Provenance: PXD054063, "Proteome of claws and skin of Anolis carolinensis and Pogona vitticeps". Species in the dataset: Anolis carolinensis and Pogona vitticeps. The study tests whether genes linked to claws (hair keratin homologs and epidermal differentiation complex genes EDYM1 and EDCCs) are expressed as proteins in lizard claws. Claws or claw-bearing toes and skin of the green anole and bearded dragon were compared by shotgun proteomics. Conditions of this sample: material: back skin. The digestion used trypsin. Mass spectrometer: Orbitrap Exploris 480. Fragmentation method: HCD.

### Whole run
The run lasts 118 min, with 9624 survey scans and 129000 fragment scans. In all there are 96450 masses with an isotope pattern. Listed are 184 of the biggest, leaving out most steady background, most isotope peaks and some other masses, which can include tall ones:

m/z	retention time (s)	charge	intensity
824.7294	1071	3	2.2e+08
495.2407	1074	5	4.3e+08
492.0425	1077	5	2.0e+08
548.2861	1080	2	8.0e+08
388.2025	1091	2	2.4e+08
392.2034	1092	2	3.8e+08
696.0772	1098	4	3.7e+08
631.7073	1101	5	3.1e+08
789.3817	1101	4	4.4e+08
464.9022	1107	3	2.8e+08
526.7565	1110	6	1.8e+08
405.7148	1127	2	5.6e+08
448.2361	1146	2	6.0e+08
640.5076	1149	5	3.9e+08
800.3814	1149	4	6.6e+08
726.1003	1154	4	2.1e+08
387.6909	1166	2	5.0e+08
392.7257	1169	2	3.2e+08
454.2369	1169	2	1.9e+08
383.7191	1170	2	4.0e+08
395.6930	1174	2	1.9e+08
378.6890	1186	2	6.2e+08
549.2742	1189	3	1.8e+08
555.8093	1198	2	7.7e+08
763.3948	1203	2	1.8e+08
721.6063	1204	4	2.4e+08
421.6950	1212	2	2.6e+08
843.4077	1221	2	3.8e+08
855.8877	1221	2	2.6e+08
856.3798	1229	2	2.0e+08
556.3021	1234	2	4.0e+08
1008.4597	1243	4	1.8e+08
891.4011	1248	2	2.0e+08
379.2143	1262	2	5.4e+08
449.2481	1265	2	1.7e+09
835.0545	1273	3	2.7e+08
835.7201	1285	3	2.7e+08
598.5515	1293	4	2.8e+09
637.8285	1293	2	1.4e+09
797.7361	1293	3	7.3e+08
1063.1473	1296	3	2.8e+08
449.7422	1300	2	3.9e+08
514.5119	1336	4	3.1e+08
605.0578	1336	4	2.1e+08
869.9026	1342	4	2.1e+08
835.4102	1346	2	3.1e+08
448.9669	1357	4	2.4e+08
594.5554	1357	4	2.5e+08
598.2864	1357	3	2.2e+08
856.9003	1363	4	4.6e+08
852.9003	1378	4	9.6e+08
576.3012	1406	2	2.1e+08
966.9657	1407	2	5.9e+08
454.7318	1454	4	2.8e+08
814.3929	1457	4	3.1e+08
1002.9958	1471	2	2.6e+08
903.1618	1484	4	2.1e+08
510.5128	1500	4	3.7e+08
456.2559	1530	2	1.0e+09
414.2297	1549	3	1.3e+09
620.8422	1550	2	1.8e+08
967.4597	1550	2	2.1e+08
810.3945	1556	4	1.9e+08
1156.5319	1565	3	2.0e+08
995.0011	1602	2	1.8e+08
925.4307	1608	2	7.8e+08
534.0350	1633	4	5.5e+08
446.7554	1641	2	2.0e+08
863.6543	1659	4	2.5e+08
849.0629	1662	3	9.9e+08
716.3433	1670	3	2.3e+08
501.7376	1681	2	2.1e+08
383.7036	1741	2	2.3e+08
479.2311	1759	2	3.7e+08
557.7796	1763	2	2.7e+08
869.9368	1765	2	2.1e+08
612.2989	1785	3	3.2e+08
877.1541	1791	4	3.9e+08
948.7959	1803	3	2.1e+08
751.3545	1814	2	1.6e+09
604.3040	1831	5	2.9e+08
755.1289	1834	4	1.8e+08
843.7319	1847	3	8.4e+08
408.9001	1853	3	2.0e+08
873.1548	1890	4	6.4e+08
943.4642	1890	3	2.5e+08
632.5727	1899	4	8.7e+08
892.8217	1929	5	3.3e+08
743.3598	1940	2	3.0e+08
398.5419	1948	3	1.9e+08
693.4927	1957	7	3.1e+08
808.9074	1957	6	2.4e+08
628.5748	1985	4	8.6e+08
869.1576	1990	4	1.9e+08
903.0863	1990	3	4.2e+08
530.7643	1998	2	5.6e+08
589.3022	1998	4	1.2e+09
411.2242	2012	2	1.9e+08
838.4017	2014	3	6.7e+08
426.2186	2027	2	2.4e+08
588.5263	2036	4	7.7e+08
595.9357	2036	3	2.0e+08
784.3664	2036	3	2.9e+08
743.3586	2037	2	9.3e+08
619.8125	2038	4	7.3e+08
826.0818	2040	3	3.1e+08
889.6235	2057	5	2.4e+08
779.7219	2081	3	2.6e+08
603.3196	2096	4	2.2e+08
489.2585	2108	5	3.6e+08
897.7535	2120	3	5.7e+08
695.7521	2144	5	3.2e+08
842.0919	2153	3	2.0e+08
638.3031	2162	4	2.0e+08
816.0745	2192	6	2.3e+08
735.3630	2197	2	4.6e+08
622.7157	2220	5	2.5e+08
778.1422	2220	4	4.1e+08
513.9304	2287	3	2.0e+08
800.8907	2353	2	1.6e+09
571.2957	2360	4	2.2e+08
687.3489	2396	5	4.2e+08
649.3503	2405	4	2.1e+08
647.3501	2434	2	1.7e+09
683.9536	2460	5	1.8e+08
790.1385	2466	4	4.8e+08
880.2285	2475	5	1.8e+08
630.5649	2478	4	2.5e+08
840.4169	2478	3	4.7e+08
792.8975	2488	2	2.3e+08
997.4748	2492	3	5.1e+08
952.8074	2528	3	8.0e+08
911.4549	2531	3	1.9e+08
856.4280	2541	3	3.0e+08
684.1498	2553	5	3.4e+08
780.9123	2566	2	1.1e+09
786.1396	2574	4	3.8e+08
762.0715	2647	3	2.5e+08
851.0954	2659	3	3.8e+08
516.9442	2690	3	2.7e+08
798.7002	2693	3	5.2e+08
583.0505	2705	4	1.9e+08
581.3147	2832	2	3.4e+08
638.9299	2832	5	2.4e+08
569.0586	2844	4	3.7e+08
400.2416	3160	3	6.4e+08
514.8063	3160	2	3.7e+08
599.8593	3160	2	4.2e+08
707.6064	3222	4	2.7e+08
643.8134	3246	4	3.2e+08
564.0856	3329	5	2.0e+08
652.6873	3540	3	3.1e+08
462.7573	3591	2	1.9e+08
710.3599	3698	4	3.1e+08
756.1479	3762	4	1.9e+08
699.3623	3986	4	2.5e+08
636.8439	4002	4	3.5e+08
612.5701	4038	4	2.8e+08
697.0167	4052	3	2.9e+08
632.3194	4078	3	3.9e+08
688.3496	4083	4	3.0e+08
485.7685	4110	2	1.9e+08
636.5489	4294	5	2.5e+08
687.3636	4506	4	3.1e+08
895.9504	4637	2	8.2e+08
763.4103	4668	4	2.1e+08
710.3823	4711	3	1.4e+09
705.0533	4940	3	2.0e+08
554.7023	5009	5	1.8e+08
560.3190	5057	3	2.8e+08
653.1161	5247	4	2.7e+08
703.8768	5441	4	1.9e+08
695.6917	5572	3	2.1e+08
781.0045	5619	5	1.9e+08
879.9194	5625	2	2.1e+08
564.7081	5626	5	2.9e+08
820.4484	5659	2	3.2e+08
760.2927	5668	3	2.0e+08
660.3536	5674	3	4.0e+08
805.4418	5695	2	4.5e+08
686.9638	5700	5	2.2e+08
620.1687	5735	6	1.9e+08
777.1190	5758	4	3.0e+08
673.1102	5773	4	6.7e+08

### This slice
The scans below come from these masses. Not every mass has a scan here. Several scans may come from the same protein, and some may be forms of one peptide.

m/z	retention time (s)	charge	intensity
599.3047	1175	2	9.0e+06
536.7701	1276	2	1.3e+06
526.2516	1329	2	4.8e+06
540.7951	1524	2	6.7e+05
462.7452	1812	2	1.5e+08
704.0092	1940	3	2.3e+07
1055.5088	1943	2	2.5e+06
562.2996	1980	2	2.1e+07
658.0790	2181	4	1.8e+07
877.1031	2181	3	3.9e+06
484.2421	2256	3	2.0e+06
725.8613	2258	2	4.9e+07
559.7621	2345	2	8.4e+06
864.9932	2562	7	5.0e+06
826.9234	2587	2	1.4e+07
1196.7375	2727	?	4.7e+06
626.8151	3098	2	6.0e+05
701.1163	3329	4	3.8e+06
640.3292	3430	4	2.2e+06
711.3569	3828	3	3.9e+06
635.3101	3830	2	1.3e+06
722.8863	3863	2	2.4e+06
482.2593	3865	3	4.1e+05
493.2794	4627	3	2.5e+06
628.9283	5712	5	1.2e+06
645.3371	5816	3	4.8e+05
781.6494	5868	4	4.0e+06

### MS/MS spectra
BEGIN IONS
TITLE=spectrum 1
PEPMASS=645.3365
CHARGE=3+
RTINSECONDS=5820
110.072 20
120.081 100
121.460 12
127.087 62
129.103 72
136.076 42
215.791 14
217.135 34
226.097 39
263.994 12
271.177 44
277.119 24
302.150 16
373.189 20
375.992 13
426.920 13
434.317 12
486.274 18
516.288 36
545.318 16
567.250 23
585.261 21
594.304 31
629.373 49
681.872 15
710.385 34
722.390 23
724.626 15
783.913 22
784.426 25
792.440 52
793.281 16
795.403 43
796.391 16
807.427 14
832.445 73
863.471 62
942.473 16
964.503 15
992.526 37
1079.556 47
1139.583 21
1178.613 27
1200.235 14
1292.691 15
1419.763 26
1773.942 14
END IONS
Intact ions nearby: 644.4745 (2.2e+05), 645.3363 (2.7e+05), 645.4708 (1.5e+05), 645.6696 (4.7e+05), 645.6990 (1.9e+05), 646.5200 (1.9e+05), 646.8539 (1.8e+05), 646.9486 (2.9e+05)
Matches: {"QNNIDPLFEAYINNLR": "probable, 90%"}
Peak identities:
m/z 120.081: immonium F
m/z 136.076: immonium Y
m/z 271.177: y2-NH3+
m/z 516.288: y4+
m/z 567.250: b5-H2O+
m/z 585.261: b5+
m/z 629.373: y5+
m/z 792.440: y6+
m/z 795.403: b7+
m/z 863.471: y7+
m/z 942.473: b8+
m/z 992.526: y8+
m/z 1139.583: y9+

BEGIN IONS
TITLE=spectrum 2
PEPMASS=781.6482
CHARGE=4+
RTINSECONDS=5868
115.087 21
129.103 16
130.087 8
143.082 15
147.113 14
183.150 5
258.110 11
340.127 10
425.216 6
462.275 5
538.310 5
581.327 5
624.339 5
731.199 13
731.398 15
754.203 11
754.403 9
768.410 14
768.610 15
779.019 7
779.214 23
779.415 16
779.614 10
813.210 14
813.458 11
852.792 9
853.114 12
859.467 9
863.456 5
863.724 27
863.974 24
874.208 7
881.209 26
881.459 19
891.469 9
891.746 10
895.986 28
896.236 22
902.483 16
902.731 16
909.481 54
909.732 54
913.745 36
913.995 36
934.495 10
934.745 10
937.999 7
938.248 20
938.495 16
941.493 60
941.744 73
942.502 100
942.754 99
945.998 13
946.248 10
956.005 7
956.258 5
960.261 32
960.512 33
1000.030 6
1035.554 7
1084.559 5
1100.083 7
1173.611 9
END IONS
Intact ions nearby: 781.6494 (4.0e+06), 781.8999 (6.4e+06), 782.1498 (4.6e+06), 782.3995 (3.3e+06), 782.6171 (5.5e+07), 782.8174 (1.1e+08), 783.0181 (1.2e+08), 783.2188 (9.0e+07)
Matches: {"[Gln->pyro-Glu]-QNNIDPLFEAYINNLRKHLDNVTNER": "uncertain, 60%"}
Peak identities:
m/z 340.127: b3+
m/z 852.792: y21+++
m/z 909.481: y15-H2O++
m/z 1000.030: y16++
m/z 1035.554: y17++
m/z 1100.083: y18++
m/z 1173.611: y19++

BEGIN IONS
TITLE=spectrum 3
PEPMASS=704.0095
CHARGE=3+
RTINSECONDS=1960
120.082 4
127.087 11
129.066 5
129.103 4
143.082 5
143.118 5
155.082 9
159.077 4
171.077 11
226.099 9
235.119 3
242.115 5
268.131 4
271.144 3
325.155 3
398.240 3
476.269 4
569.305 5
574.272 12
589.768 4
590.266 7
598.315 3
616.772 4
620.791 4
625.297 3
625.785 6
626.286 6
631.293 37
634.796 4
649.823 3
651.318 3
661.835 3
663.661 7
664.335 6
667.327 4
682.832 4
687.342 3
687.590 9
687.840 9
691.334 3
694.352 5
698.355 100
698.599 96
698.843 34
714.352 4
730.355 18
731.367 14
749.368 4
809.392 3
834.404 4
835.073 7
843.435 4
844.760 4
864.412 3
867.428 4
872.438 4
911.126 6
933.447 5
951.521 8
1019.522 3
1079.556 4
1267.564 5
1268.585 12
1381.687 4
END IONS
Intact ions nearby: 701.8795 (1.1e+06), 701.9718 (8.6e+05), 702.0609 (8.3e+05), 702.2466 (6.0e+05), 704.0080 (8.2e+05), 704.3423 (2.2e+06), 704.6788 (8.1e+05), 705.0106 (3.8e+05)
Matches: {"ASSGGGSRGFTSGSAIVGGGGGGGGR": "uncertain, 60%"}
Peak identities:
m/z 120.082: immonium F
m/z 159.077: b2+
m/z 574.272: y8+
m/z 589.768: b14-H2O++
m/z 590.266: b14-NH3++
m/z 625.785: b15-NH3++
m/z 626.286: b15-NH3++ M+1
m/z 631.293: y9+
m/z 651.318: y24+++
m/z 730.355: y10+
m/z 731.367: b17-H2O++
m/z 843.435: y11+
m/z 864.412: b10+
m/z 867.428: y21-NH3++
m/z 1267.564: b15+

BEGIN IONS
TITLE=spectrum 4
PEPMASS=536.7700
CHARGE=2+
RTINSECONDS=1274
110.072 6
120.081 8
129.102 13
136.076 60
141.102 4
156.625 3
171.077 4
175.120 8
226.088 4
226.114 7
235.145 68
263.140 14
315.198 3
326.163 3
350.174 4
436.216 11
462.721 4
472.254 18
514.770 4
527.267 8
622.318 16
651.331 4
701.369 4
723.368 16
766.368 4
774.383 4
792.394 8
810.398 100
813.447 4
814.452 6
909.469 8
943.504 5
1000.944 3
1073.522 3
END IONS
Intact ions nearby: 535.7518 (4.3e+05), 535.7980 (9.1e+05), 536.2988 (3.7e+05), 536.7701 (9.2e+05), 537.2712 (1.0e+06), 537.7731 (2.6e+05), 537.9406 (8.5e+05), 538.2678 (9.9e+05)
Matches: {"YVSTSVSSSR": "secure, 99%"}
Peak identities:
m/z 136.076: immonium Y
m/z 175.120: y1+
m/z 235.145: a2+
m/z 263.140: b2+
m/z 350.174: b3+
m/z 436.216: y4+
m/z 622.318: y6+
m/z 723.368: y7+
m/z 792.394: y8-H2O+
m/z 810.398: y8+
m/z 909.469: y9+

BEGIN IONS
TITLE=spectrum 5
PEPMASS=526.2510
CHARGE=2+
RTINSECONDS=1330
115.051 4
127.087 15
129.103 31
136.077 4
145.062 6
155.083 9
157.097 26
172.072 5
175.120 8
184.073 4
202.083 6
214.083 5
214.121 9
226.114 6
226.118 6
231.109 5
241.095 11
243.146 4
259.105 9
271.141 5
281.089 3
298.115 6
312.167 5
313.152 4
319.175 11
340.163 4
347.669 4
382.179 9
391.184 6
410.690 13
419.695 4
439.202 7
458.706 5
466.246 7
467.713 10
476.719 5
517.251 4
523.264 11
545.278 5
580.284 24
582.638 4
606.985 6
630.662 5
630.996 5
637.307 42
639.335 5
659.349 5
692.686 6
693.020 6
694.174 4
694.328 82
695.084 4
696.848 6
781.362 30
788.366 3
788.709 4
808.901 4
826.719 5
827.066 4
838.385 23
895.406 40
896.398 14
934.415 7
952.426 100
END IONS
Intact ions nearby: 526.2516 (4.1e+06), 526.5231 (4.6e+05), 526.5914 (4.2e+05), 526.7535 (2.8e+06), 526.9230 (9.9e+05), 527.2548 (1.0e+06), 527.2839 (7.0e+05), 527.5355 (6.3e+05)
Matches: {"VGGGSGGGGFGSR": "secure, 99%"}
Peak identities:
m/z 115.051: internal GG
m/z 129.103: a2+
m/z 145.062: internal GS
m/z 157.097: b2+
m/z 172.072: internal GGG
m/z 175.120: y1+
m/z 184.073: internal GGS-H2O
m/z 202.083: internal GGS
m/z 214.121: b3+
m/z 243.146: a4+
m/z 259.105: internal GGGS
m/z 271.141: b4+
m/z 319.175: y3+
m/z 340.163: b5-H2O+
m/z 347.669: y8++
m/z 382.179: y9-H2O++
m/z 391.184: y9++
m/z 410.690: y10-H2O++
m/z 419.695: y10++
m/z 439.202: y11-H2O++
m/z 466.246: y4+
m/z 467.713: y12-H2O++
m/z 476.719: y12++
m/z 517.251: prec-H2O++
m/z 523.264: y5+
m/z 580.284: y6+
m/z 637.307: y7+
m/z 694.328: y8+
m/z 781.362: y9+
m/z 838.385: y10+
m/z 895.406: y11+
m/z 934.415: y12-H2O+
m/z 952.426: y12+

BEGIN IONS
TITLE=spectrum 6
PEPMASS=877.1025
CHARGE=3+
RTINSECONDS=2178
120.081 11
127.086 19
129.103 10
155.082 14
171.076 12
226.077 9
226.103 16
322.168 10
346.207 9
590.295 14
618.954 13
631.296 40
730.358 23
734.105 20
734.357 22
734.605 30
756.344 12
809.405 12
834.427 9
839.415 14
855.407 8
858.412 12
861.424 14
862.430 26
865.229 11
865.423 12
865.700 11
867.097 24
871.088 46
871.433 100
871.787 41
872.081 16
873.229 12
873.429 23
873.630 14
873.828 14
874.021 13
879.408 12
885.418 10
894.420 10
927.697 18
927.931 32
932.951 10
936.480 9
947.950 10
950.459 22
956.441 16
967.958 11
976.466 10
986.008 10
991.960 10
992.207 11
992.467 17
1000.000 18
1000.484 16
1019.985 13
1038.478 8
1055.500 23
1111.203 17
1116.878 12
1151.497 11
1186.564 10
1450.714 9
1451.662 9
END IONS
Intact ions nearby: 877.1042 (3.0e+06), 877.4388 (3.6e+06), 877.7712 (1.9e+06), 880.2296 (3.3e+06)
Matches: {"ISYRASSGGGSRGFTSGSAIVGGGGGGGGR": "probable, 90%"}
Peak identities:
m/z 120.081: immonium F
m/z 590.295: b12++
m/z 631.296: y9+
m/z 730.358: y10+
m/z 734.357: b15-NH3++
m/z 858.412: b18++
m/z 861.424: b9-H2O+
m/z 871.088: prec-H2O+++
m/z 885.418: b19-NH3++
m/z 932.951: y23++
m/z 950.459: b20++
m/z 967.958: y24-NH3++
m/z 976.466: y24++
m/z 1000.000: b21++
m/z 1019.985: y25++
m/z 1055.500: y26++
m/z 1450.714: y18+

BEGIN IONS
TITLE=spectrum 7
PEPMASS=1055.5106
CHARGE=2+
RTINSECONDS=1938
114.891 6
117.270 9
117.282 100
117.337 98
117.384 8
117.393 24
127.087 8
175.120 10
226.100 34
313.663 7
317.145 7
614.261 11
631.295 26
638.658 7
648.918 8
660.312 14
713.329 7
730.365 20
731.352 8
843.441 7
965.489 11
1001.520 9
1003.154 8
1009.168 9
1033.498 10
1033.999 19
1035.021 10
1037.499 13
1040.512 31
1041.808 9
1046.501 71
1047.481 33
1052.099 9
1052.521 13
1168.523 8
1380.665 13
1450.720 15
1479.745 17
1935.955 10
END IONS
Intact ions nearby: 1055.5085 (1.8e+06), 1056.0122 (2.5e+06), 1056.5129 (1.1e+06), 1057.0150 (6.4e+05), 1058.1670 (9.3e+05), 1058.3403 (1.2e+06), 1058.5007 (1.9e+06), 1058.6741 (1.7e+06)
Against scan 6, the neutral mass is about 519.28 Da lighter. The peaks in common include scan 6's y9+, y10+ and y18+.
Matches: {"ASSGGGSRGFTSGSAIVGGGGGGGGR": "uncertain, 60%"}
Peak identities:
m/z 175.120: y1+
m/z 614.261: y9-NH3+
m/z 631.295: y9+
m/z 660.312: b8+
m/z 713.329: y10-NH3+
m/z 730.365: y10+
m/z 731.352: b17-H2O++
m/z 843.441: y11+
m/z 1001.520: y13+
m/z 1046.501: prec-H2O++
m/z 1380.665: b16+
m/z 1450.720: y18+
m/z 1479.745: b17+

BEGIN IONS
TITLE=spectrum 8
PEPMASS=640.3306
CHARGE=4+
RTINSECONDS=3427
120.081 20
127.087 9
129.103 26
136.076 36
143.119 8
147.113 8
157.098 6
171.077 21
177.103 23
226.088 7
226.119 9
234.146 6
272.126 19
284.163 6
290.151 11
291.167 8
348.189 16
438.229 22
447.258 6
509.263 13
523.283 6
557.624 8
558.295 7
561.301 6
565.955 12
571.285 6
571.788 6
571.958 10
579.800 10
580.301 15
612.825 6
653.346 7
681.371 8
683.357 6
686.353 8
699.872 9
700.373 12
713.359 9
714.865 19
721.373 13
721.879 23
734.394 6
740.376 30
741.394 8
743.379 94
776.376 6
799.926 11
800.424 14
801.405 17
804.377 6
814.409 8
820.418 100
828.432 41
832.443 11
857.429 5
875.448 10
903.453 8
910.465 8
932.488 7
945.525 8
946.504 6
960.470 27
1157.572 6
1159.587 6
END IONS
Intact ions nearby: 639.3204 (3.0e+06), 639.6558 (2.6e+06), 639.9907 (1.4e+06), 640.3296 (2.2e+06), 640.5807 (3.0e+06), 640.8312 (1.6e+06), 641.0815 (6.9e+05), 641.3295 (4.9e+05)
Matches: {"VGGGRAGAGGYGLGGFGSRSLYNVGGSK": "secure, 99%"}
Peak identities:
m/z 120.081: immonium F
m/z 129.103: a2+
m/z 136.076: immonium Y
m/z 147.113: y1+
m/z 157.098: b2+
m/z 234.146: y2+
m/z 291.167: y3+
m/z 348.189: y4+
m/z 447.258: y5+
m/z 561.301: y6+
m/z 612.825: y12++
m/z 683.357: b9+
m/z 686.353: y13++
m/z 714.865: y14++
m/z 740.376: b10+
m/z 743.379: y15++
m/z 799.926: y16++
m/z 800.424: y16++ M+1
m/z 801.405: y26+++
m/z 820.418: y27+++
m/z 828.432: y17++
m/z 875.448: a11+
m/z 903.453: b11+
m/z 960.470: b12+

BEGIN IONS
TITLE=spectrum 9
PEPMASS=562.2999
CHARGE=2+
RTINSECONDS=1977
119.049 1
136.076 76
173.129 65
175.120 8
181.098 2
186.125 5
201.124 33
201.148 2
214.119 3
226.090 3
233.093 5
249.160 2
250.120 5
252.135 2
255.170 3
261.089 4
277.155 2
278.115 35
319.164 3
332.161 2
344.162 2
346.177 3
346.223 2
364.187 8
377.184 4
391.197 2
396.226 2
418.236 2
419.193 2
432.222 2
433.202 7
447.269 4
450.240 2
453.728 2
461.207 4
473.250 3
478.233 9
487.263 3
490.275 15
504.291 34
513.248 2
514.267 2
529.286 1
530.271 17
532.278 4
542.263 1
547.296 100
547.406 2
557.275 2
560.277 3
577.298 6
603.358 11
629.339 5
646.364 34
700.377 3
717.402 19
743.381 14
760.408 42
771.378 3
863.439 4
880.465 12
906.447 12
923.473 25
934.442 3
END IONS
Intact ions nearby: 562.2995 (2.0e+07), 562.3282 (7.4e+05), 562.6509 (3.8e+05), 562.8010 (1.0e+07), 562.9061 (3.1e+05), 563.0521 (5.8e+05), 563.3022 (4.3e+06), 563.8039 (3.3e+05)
Matches: {"SLYNVGGSK[Carbamyl]R": "probable, 90%"}
Peak identities:
m/z 136.076: immonium Y
m/z 173.129: a2+
m/z 175.120: y1+
m/z 186.125: internal NV-CO
m/z 201.124: b2+
m/z 214.119: internal NV
m/z 249.160: internal LY-CO
m/z 250.120: internal YN-CO
m/z 277.155: internal LY
m/z 278.115: internal YN
m/z 346.177: b3-H2O+
m/z 346.223: y2+
m/z 364.187: b3+
m/z 377.184: internal YNV
m/z 391.197: internal LYN
m/z 453.728: y8-NH3++
m/z 461.207: b4-NH3+
m/z 473.250: y4-NH3+
m/z 478.233: b4+
m/z 490.275: y4+
m/z 529.286: y5-H2O+
m/z 530.271: y5-NH3+
m/z 547.296: y5+
m/z 560.277: b5-NH3+
m/z 577.298: b5+
m/z 629.339: y6-NH3+
m/z 646.364: y6+
m/z 743.381: y7-NH3+
m/z 760.408: y7+
m/z 906.447: y8-NH3+
m/z 923.473: y8+

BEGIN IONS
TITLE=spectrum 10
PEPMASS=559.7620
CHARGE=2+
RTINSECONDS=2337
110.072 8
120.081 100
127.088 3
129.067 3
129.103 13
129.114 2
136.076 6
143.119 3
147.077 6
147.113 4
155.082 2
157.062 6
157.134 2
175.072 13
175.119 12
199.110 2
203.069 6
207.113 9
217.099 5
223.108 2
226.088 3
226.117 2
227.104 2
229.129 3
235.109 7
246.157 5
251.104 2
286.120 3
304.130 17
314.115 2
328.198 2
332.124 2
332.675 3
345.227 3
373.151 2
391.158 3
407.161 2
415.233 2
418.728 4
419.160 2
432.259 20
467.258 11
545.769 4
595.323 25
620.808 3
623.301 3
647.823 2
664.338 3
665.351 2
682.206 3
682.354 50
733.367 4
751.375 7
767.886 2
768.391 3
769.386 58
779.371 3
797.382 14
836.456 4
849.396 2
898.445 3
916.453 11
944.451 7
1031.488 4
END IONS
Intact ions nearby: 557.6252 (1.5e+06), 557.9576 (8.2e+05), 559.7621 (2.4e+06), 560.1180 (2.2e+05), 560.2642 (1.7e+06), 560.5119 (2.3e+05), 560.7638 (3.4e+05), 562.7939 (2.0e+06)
Matches: {"SSFS[Formyl]SYSVAR": "favoured, 80%", "SS[Formyl]FSSYSVAR": "outside chance, 5%"}
Peak identities (best match):
m/z 120.081: immonium F
m/z 129.114: immonium R
m/z 136.076: immonium Y
m/z 147.077: a2+
m/z 157.062: b2-H2O+
m/z 175.072: b2+
m/z 175.119: y1+
m/z 203.069: internal S[Formyl]S
m/z 207.113: internal SF-CO
m/z 217.099: internal SF-H2O
m/z 223.108: internal SY-CO
m/z 229.129: y2-NH3+
m/z 235.109: internal SF
m/z 246.157: y2+
m/z 251.104: internal SY
m/z 304.130: b3-H2O+
m/z 328.198: y3-NH3+
m/z 332.675: y6-H2O++
m/z 345.227: y3+
m/z 415.233: y4-NH3+
m/z 419.160: b4-H2O+
m/z 432.259: y4+
m/z 595.323: y5+
m/z 664.338: y6-H2O+
m/z 682.354: y6+
m/z 779.371: y7-H2O+
m/z 797.382: y7+
m/z 944.451: y8+
m/z 1031.488: y9+

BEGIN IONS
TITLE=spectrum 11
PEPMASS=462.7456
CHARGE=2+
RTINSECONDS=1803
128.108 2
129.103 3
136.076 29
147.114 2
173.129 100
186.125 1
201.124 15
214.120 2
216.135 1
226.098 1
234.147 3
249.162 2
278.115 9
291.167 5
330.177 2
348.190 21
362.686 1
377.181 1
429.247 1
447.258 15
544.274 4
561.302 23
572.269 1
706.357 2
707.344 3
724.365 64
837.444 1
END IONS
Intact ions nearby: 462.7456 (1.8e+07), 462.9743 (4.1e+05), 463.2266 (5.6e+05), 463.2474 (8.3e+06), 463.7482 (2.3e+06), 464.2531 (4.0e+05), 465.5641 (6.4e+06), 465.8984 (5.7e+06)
Compared with scan 8, this peptide measures about 1633.82 Da lighter. Shared peaks include that scan's y1+, y2+, y3+, y4+, y5+ and y6+.
Matches: {"SLYNVGGSK": "secure, 99%"}
Peak identities:
m/z 129.103: y1-H2O+
m/z 136.076: immonium Y
m/z 147.114: y1+
m/z 173.129: a2+
m/z 186.125: internal NV-CO
m/z 201.124: b2+
m/z 214.120: internal NV
m/z 216.135: y2-H2O+
m/z 234.147: y2+
m/z 278.115: internal YN
m/z 291.167: y3+
m/z 330.177: y4-H2O+
m/z 348.190: y4+
m/z 362.686: y7++
m/z 377.181: internal YNV
m/z 429.247: y5-H2O+
m/z 447.258: y5+
m/z 544.274: y6-NH3+
m/z 561.302: y6+
m/z 706.357: y7-H2O+
m/z 707.344: y7-NH3+
m/z 724.365: y7+
m/z 837.444: y8+

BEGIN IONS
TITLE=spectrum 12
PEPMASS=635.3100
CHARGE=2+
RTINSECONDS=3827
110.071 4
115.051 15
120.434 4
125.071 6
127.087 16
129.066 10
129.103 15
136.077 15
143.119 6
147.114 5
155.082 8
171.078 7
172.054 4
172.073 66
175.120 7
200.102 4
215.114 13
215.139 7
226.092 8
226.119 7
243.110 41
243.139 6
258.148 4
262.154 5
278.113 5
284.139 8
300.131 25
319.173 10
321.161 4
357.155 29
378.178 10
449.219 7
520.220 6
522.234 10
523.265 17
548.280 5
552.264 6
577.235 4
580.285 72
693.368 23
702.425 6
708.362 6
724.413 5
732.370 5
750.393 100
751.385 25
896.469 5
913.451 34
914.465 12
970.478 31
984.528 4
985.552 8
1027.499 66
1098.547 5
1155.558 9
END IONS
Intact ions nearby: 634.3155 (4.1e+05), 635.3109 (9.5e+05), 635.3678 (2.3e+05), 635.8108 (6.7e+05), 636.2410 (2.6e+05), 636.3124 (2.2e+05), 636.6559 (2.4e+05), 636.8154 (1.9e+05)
Matches: {"[Carbamyl]-AGAGGYGLGGFGSR": "probable, 90%"}
Peak identities:
m/z 115.051: b1+
m/z 129.066: internal GA
m/z 136.077: immonium Y
m/z 172.073: b2+
m/z 175.120: y1+
m/z 215.114: a3+
m/z 243.110: b3+
m/z 262.154: y2+
m/z 278.113: internal GGY
m/z 300.131: b4+
m/z 319.173: y3+
m/z 357.155: b5+
m/z 449.219: y4-NH3+
m/z 520.220: b6+
m/z 523.265: y5+
m/z 577.235: b7+
m/z 580.285: y6+
m/z 693.368: y7+
m/z 750.393: y8+
m/z 913.451: y9+
m/z 970.478: y10+
m/z 1027.499: y11+
m/z 1098.547: y12+
m/z 1155.558: y13+

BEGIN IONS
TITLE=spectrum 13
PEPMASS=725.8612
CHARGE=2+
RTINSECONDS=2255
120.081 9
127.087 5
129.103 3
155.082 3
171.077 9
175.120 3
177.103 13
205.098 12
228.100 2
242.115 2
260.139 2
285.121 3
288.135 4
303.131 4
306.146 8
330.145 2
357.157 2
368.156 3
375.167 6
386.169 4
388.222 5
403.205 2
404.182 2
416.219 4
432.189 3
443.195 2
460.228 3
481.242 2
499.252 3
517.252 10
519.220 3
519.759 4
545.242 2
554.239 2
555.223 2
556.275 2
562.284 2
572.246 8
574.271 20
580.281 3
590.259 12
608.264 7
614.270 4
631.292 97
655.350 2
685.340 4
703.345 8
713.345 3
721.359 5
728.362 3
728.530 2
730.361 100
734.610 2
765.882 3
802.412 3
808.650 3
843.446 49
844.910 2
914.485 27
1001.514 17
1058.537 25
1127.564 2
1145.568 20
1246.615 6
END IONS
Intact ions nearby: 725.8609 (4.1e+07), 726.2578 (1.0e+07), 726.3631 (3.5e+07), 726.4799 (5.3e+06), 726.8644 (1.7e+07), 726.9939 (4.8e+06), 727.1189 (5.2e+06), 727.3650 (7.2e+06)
Matches: {"GFTSGSAIVGGGGGGGGR": "secure, 99%"}
Peak identities:
m/z 120.081: immonium F
m/z 175.120: y1+
m/z 177.103: a2+
m/z 205.098: b2+
m/z 288.135: b3-H2O+
m/z 303.131: internal SGSA
m/z 306.146: b3+
m/z 375.167: b4-H2O+
m/z 403.205: y5+
m/z 432.189: b5-H2O+
m/z 460.228: y6+
m/z 517.252: y7+
m/z 519.220: b6-H2O+
m/z 574.271: y8+
m/z 590.259: b7-H2O+
m/z 608.264: b7+
m/z 614.270: y9-NH3+
m/z 631.292: y9+
m/z 703.345: b8-H2O+
m/z 721.359: b8+
m/z 730.361: y10+
m/z 802.412: b9-H2O+
m/z 843.446: y11+
m/z 914.485: y12+
m/z 1001.514: y13+
m/z 1058.537: y14+
m/z 1127.564: y15-H2O+
m/z 1145.568: y15+
m/z 1246.615: y16+

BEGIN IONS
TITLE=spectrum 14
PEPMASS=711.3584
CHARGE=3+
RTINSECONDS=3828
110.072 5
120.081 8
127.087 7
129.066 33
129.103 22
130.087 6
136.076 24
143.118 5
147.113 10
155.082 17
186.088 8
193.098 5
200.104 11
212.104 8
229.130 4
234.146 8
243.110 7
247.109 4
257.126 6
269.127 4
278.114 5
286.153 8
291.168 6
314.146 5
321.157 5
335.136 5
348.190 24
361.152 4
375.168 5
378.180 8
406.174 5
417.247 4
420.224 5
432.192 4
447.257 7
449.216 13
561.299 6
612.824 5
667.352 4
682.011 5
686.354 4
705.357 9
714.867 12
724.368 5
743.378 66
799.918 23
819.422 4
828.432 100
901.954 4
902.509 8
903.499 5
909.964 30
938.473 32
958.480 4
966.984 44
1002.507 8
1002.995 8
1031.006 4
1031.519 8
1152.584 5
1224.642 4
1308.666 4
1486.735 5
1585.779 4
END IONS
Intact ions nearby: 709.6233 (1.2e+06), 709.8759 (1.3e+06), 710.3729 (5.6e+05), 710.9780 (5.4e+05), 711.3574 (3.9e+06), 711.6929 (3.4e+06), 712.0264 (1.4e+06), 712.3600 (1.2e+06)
Against scan 8, this peptide measures about 426.24 Da lighter. The peaks in common include that scan's y5+, y6+, y12++, y13++, y14++, y15++, y16++ and y17++.
Matches: {"AGAGGYGLGGFGSRSLYNVGGSK": "secure, 99%"}
Peak identities:
m/z 120.081: immonium F
m/z 129.066: b2+
m/z 129.103: y1-H2O+
m/z 130.087: y1-NH3+
m/z 136.076: immonium Y
m/z 147.113: y1+
m/z 186.088: internal GAG
m/z 200.104: b3+
m/z 229.130: a4+
m/z 234.146: y2+
m/z 243.110: internal GAGG
m/z 257.126: b4+
m/z 278.114: internal YN
m/z 286.153: a5+
m/z 291.168: y3+
m/z 314.146: b5+
m/z 335.136: internal GGYG
m/z 348.190: y4+
m/z 447.257: y5+
m/z 561.299: y6+
m/z 612.824: y12++
m/z 686.354: y13++
m/z 705.357: prec-H2O+++
m/z 714.867: y14++
m/z 724.368: y7+
m/z 743.378: y15++
m/z 799.918: y16++
m/z 828.432: y17++
m/z 909.964: y18++
m/z 938.473: y19++
m/z 958.480: y20-NH3++
m/z 966.984: y20++
m/z 1002.507: y21++
m/z 1031.006: y22++
m/z 1224.642: y12+

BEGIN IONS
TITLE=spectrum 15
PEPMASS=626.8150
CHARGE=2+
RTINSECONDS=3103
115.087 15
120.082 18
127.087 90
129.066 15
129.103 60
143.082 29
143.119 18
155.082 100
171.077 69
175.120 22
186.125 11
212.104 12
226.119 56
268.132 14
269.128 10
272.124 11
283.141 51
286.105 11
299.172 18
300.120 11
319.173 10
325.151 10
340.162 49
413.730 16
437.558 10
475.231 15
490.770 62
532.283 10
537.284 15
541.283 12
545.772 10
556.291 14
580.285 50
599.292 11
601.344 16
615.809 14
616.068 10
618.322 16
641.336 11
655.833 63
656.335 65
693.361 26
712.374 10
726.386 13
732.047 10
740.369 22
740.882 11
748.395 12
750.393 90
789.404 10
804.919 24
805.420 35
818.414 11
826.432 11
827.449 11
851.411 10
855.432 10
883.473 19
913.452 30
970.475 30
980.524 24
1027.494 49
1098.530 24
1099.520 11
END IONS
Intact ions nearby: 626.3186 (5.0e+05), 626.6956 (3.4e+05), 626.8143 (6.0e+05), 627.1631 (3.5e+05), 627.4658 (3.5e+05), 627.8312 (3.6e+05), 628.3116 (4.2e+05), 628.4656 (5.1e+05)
Against scan 12, this peptide measures about 16.99 Da lighter. Shared peaks include scan 12's y3+, y6+, y7+, y8+, y9+, y10+, y11+ and y12+. Shifted by that mass: that scan's b2+ to 155.082, b3+ to 226.119, b4+ to 283.141, b5+ to 340.162.
Matches: {"[Delta:H(2)C(2)]-AGAGGYGLGGFGSR": "probable, 90%"}
Peak identities:
m/z 120.082: immonium F
m/z 127.087: a2+
m/z 129.066: internal GA
m/z 155.082: b2+
m/z 175.120: y1+
m/z 226.119: b3+
m/z 283.141: b4+
m/z 319.173: y3+
m/z 340.162: b5+
m/z 580.285: y6+
m/z 693.361: y7+
m/z 750.393: y8+
m/z 913.452: y9+
m/z 970.475: y10+
m/z 1027.494: y11+
m/z 1098.530: y12+

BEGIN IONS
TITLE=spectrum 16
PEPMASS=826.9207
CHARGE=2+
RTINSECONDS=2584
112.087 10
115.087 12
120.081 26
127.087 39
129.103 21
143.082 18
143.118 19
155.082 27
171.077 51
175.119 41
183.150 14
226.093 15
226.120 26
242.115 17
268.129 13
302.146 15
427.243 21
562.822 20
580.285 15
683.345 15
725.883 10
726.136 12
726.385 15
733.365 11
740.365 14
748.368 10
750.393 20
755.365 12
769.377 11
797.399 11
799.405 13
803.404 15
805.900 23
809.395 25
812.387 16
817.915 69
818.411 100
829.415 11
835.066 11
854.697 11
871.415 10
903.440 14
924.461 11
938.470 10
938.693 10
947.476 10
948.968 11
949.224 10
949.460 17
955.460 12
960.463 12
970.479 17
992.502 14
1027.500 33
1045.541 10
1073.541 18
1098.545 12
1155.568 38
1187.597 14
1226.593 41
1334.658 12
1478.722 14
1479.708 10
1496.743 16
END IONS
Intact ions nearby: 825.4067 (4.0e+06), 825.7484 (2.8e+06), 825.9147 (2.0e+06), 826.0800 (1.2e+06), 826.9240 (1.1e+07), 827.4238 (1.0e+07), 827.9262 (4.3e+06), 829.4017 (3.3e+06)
Compared with scan 12, the neutral mass is about 383.22 Da heavier. Recurring here: that scan's y1+, y6+, y8+, y10+, y11+, y12+ and y13+. Shifted by that mass: that scan's b6+ to 903.440 (b11+ here), b7+ to 960.463 (b12+ here).
Matches: {"VGGGRAGAGGYGLGGFGSR": "secure, 99%"}
Peak identities:
m/z 112.087: immonium R-NH3
m/z 120.081: immonium F
m/z 129.103: a2+
m/z 175.119: y1+
m/z 302.146: y3-NH3+
m/z 427.243: b5+
m/z 580.285: y6+
m/z 733.365: y8-NH3+
m/z 750.393: y8+
m/z 817.915: prec-H2O++
m/z 818.411: prec-NH3++
m/z 903.440: b11+
m/z 960.463: b12+
m/z 970.479: y10+
m/z 1027.500: y11+
m/z 1073.541: b13+
m/z 1098.545: y12+
m/z 1155.568: y13+
m/z 1187.597: b15+
m/z 1226.593: y14+
m/z 1334.658: b16+
m/z 1478.722: b18+
m/z 1479.708: y17-NH3+
m/z 1496.743: y17+

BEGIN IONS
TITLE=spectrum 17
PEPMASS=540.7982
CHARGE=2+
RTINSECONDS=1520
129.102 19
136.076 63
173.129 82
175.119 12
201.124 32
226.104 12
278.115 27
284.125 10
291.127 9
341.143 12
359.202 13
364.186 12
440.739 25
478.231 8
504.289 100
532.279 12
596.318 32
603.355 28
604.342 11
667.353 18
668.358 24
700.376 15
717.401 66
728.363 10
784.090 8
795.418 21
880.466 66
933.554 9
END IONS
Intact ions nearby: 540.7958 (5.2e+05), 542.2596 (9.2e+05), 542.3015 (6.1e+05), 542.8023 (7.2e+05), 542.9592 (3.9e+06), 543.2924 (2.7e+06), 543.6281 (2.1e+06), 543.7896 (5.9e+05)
Compared with scan 9, the neutral mass is about 43.00 Da lighter. Shared peaks include that scan's b2+, b3+, b4+ and y1+. Shifted by that mass: scan 9's y5+ to 504.289, y6+ to 603.355, y7+ to 717.401, y8+ to 880.466.
Matches: {"SLYNVGGSKR": "secure, 99%"}
Peak identities:
m/z 136.076: immonium Y
m/z 173.129: a2+
m/z 175.119: y1+
m/z 201.124: b2+
m/z 278.115: internal YN
m/z 359.202: y7++
m/z 364.186: b3+
m/z 440.739: y8++
m/z 478.231: b4+
m/z 504.289: y5+
m/z 532.279: prec-NH3++
m/z 603.355: y6+
m/z 700.376: y7-NH3+
m/z 717.401: y7+
m/z 880.466: y8+

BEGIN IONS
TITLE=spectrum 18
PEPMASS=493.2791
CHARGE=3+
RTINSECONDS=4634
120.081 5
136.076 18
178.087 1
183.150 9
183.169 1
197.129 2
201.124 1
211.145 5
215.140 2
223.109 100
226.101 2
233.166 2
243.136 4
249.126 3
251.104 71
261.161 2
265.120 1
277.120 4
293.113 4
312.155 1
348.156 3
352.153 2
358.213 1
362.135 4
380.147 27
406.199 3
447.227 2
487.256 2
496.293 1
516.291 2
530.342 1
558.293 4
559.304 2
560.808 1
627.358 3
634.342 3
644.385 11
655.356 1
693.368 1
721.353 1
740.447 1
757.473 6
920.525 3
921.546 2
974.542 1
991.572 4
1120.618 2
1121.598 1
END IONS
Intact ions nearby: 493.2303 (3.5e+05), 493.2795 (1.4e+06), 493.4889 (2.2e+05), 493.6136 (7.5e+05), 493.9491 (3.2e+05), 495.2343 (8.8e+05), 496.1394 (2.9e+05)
Matches: {"PLFEAYINNLRK": "secure, 99%"}
Peak identities:
m/z 120.081: immonium F
m/z 136.076: immonium Y
m/z 183.150: a2+
m/z 211.145: b2+
m/z 348.156: internal FEA
m/z 358.213: b3+
m/z 487.256: b4+
m/z 496.293: y8++
m/z 530.342: y4+
m/z 558.293: b5+
m/z 560.808: y9++
m/z 627.358: y5-NH3+
m/z 634.342: y10++
m/z 644.385: y5+
m/z 721.353: b6+
m/z 740.447: y6-NH3+
m/z 757.473: y6+
m/z 920.525: y7+
m/z 974.542: y8-NH3+
m/z 991.572: y8+
m/z 1120.618: y9+

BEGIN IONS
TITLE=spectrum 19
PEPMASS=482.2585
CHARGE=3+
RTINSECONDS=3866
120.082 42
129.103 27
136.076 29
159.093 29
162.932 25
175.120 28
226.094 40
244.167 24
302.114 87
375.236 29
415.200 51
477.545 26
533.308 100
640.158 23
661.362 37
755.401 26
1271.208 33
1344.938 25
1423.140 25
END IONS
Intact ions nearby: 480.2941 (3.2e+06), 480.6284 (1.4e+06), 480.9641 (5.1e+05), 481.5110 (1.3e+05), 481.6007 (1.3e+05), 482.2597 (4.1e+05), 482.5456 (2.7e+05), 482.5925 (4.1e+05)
Matches: {"WDLLQQQGTTVR": "secure, 99%"}
Peak identities:
m/z 159.093: immonium W
m/z 175.120: y1+
m/z 302.114: b2+
m/z 375.236: y3+
m/z 415.200: b3+
m/z 533.308: y5+
m/z 661.362: y6+

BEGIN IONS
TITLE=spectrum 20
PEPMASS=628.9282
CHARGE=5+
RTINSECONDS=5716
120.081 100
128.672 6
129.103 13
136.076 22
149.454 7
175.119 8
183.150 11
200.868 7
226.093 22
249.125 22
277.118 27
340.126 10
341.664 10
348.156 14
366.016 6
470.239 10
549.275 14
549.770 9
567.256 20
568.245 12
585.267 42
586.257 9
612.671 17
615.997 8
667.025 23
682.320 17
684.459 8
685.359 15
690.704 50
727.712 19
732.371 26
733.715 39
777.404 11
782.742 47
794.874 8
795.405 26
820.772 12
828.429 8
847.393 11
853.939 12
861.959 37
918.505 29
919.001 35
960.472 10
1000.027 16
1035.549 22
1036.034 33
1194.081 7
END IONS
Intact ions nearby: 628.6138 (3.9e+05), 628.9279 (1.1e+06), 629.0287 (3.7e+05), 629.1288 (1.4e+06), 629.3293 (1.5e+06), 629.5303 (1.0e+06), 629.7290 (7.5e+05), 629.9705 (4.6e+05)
Matches: {"QNNIDPLFEAYINNLRKHLDNVTNER": "secure, 99%"}
Peak identities:
m/z 120.081: immonium F
m/z 136.076: immonium Y
m/z 175.119: y1+
m/z 249.125: internal FE-CO
m/z 277.118: internal FE
m/z 340.126: b3-NH3+
m/z 348.156: internal FEA
m/z 470.239: b4+
m/z 549.275: y9++
m/z 567.256: b5-H2O+
m/z 568.245: b5-NH3+
m/z 585.267: b5+
m/z 612.671: y15+++
m/z 667.025: y16+++
m/z 682.320: b6+
m/z 690.704: y17+++
m/z 727.712: b18+++
m/z 732.371: y6+
m/z 733.715: y18+++
m/z 782.742: y19+++
m/z 795.405: b7+
m/z 847.393: y7+
m/z 861.959: y14++
m/z 918.505: y15++
m/z 919.001: y15++ M+1
m/z 960.472: y8+
m/z 1000.027: y16++
m/z 1035.549: y17++

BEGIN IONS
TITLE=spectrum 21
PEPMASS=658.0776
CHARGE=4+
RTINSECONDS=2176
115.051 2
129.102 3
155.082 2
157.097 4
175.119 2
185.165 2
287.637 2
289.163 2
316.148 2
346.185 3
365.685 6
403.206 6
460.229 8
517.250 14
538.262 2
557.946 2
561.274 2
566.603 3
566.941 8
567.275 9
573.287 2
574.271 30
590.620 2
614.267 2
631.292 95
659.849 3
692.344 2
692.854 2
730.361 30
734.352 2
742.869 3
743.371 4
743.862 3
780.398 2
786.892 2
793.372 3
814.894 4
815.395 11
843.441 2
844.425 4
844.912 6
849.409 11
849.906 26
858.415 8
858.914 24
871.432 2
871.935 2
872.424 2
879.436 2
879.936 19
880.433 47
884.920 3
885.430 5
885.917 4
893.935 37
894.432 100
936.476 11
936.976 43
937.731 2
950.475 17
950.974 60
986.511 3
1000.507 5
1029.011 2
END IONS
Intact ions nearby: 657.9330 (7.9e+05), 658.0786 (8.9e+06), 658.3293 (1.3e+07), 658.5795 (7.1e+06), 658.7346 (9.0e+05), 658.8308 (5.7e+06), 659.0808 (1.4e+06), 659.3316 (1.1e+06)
Same neutral mass as scan 6, in a different charge state and at about the same time. Recurring here: scan 6's b18++, b20++, y9+ and y10+.
Matches: {"ISYRASSGGGSRGFTSGSAIVGGGGGGGGR": "secure, 99%"}
Peak identities:
m/z 115.051: internal GG
m/z 129.102: internal VG-CO
m/z 157.097: internal VG
m/z 175.119: y1+
m/z 287.637: y8++
m/z 289.163: y3+
m/z 316.148: y9++
m/z 346.185: y4+
m/z 365.685: y10++
m/z 403.206: y5+
m/z 460.229: y6+
m/z 517.250: y7+
m/z 573.287: y15++
m/z 574.271: y8+
m/z 614.267: y9-NH3+
m/z 631.292: y9+
m/z 692.344: b14++
m/z 730.361: y10+
m/z 734.352: b15-NH3++
m/z 742.869: b15++
m/z 743.371: b15++ M+1
m/z 814.894: b17++
m/z 843.441: y11+
m/z 849.409: b18-H2O++
m/z 849.906: b18-NH3++
m/z 858.415: b18++
m/z 879.436: b9+
m/z 884.920: b19-H2O++
m/z 893.935: b19++
m/z 950.475: b20++

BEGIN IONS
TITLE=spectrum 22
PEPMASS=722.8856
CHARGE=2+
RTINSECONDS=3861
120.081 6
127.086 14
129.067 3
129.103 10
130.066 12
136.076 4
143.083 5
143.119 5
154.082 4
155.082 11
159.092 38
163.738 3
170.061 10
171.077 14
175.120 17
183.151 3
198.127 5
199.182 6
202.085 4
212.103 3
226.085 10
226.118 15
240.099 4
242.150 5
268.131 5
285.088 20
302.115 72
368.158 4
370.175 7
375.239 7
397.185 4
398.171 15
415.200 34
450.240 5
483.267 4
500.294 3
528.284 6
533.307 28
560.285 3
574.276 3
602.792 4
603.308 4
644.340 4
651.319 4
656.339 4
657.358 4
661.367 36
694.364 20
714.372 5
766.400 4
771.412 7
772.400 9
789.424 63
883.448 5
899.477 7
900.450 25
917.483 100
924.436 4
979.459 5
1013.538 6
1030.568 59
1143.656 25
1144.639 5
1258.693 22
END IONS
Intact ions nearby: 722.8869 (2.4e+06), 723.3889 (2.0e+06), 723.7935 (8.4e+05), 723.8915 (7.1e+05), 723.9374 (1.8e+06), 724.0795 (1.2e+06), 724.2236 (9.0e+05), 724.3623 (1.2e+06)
Same neutral mass as scan 19, at another charge and at about the same time. Recurring here: scan 19's b2+, b3+, y1+, y3+, y5+ and y6+.
Matches: {"WDLLQQQGTTVR": "secure, 99%"}
Peak identities:
m/z 159.092: immonium W
m/z 175.120: y1+
m/z 242.150: internal LQ
m/z 302.115: b2+
m/z 375.239: y3+
m/z 397.185: b3-H2O+
m/z 415.200: b3+
m/z 450.240: y8-H2O++
m/z 528.284: b4+
m/z 533.307: y5+
m/z 644.340: y6-NH3+
m/z 656.339: b5+
m/z 661.367: y6+
m/z 714.372: prec-NH3++
m/z 766.400: b6-H2O+
m/z 771.412: y7-H2O+
m/z 772.400: y7-NH3+
m/z 789.424: y7+
m/z 899.477: y8-H2O+
m/z 900.450: y8-NH3+
m/z 917.483: y8+
m/z 1013.538: y9-NH3+
m/z 1030.568: y9+
m/z 1143.656: y10+
m/z 1258.693: y11+

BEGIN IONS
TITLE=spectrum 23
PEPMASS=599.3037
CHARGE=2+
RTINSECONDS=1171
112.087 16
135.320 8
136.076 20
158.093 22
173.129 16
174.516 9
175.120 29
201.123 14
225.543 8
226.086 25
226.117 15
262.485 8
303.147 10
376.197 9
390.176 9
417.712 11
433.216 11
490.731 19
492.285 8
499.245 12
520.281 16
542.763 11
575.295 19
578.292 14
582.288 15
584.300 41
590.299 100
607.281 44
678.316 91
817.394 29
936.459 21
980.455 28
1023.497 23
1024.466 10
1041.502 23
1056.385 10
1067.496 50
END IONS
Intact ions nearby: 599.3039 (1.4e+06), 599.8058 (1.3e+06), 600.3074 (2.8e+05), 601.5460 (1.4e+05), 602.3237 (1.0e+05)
Matches: {"ISYRASSGGGSR": "secure, 99%"}
Peak identities:
m/z 112.087: immonium R-NH3
m/z 136.076: immonium Y
m/z 158.093: y1-NH3+
m/z 173.129: a2+
m/z 175.120: y1+
m/z 201.123: b2+
m/z 376.197: y4+
m/z 417.712: y9++
m/z 433.216: y5+
m/z 490.731: y10-NH3++
m/z 499.245: y10++
m/z 520.281: b4+
m/z 542.763: y11++
m/z 590.299: prec-H2O++
m/z 607.281: y7+
m/z 678.316: y8+
m/z 817.394: y9-NH3+
m/z 936.459: b10+
m/z 980.455: y10-NH3+
m/z 1023.497: b11+
m/z 1067.496: y11-NH3+

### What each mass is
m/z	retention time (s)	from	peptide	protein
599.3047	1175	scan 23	ISYRASSGGGSR	Keratin, type II cytoskeletal 6A-like (A0A6J0VBD4) (or a close relative)
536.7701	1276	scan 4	YVSTSVSSSR	a variant or close relative of Keratin, type II cytoskeletal 6A-like (A0A6J0VBD4)
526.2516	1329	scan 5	VGGGSGGGGFGSR	a variant or close relative of Keratin, type II cytoskeletal 6A-like (A0A6J0VBD4)
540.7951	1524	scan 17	SLYNVGGSKR	Keratin, type II cytoskeletal 6A-like (A0A6J0VBD4) (or a close relative)
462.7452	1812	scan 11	SLYNVGGSK	Keratin, type II cytoskeletal 6A-like (A0A6J0VBD4) (or a close relative)
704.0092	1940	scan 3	ASSGGGSRGFTSGSAIVGGGGGGGGR (uncertain)	Keratin, type II cytoskeletal 6A-like (A0A6J0VBD4) (or a close relative), if the peptide is right
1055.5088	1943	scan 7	ASSGGGSRGFTSGSAIVGGGGGGGGR (uncertain)	Keratin, type II cytoskeletal 6A-like (A0A6J0VBD4) (or a close relative), if the peptide is right
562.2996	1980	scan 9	SLYNVGGSK[Carbamyl]R	Keratin, type II cytoskeletal 6A-like (A0A6J0VBD4) (or a close relative)
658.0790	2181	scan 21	ISYRASSGGGSRGFTSGSAIVGGGGGGGGR	Keratin, type II cytoskeletal 6A-like (A0A6J0VBD4) (or a close relative)
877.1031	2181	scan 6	ISYRASSGGGSRGFTSGSAIVGGGGGGGGR	Keratin, type II cytoskeletal 6A-like (A0A6J0VBD4) (or a close relative)
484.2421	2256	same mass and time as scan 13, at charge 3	GFTSGSAIVGGGGGGGGR	Keratin, type II cytoskeletal 6A-like (A0A6J0VBD4) (or a close relative)
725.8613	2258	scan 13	GFTSGSAIVGGGGGGGGR	Keratin, type II cytoskeletal 6A-like (A0A6J0VBD4) (or a close relative)
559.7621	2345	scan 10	SSFS[Formyl]SYSVAR (site uncertain)	Keratin, type II cytoskeletal 6A-like (A0A6J0VBD4) (or a close relative)
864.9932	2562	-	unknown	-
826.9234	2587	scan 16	VGGGRAGAGGYGLGGFGSR	Keratin, type II cytoskeletal 6A-like (A0A6J0VBD4) (or a close relative)
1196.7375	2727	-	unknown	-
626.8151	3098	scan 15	[Delta:H(2)C(2)]-AGAGGYGLGGFGSR	Keratin, type II cytoskeletal 6A-like (A0A6J0VBD4) (or a close relative)
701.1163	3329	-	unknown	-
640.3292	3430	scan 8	VGGGRAGAGGYGLGGFGSRSLYNVGGSK	Keratin, type II cytoskeletal 6A-like (A0A6J0VBD4) (or a close relative)
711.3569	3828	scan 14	AGAGGYGLGGFGSRSLYNVGGSK	Keratin, type II cytoskeletal 6A-like (A0A6J0VBD4) (or a close relative)
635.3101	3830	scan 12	[Carbamyl]-AGAGGYGLGGFGSR	Keratin, type II cytoskeletal 6A-like (A0A6J0VBD4) (or a close relative)
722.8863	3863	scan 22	WDLLQQQGTTVR	Keratin, type II cytoskeletal 6A-like (A0A6J0VBD4) (or a close relative)
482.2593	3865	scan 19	WDLLQQQGTTVR	Keratin, type II cytoskeletal 6A-like (A0A6J0VBD4) (or a close relative)
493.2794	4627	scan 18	PLFEAYINNLRK	Keratin, type II cytoskeletal 6A-like (A0A6J0VBD4) (or a close relative)
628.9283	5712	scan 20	QNNIDPLFEAYINNLRKHLDNVTNER	Keratin, type II cytoskeletal 6A-like (A0A6J0VBD4) (or a close relative)
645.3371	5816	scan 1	QNNIDPLFEAYINNLR	Keratin, type II cytoskeletal 6A-like (A0A6J0VBD4) (or a close relative)
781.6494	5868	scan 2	[Gln->pyro-Glu]-QNNIDPLFEAYINNLRKHLDNVTNER (uncertain)	Keratin, type II cytoskeletal 6A-like (A0A6J0VBD4) (or a close relative), if the peptide is right

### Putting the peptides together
- Scans 1, 4, 5, 6, 8, 9, 10, 11, 12, 13, 14, 15, 16, 17, 18, 19, 20, 21, 22 and 23: 16 peptides of Keratin, type II cytoskeletal 6A-like (LOC110090296, A0A6J0VBD4) or of its close relatives. Scans 2, 3 and 7 may belong here too.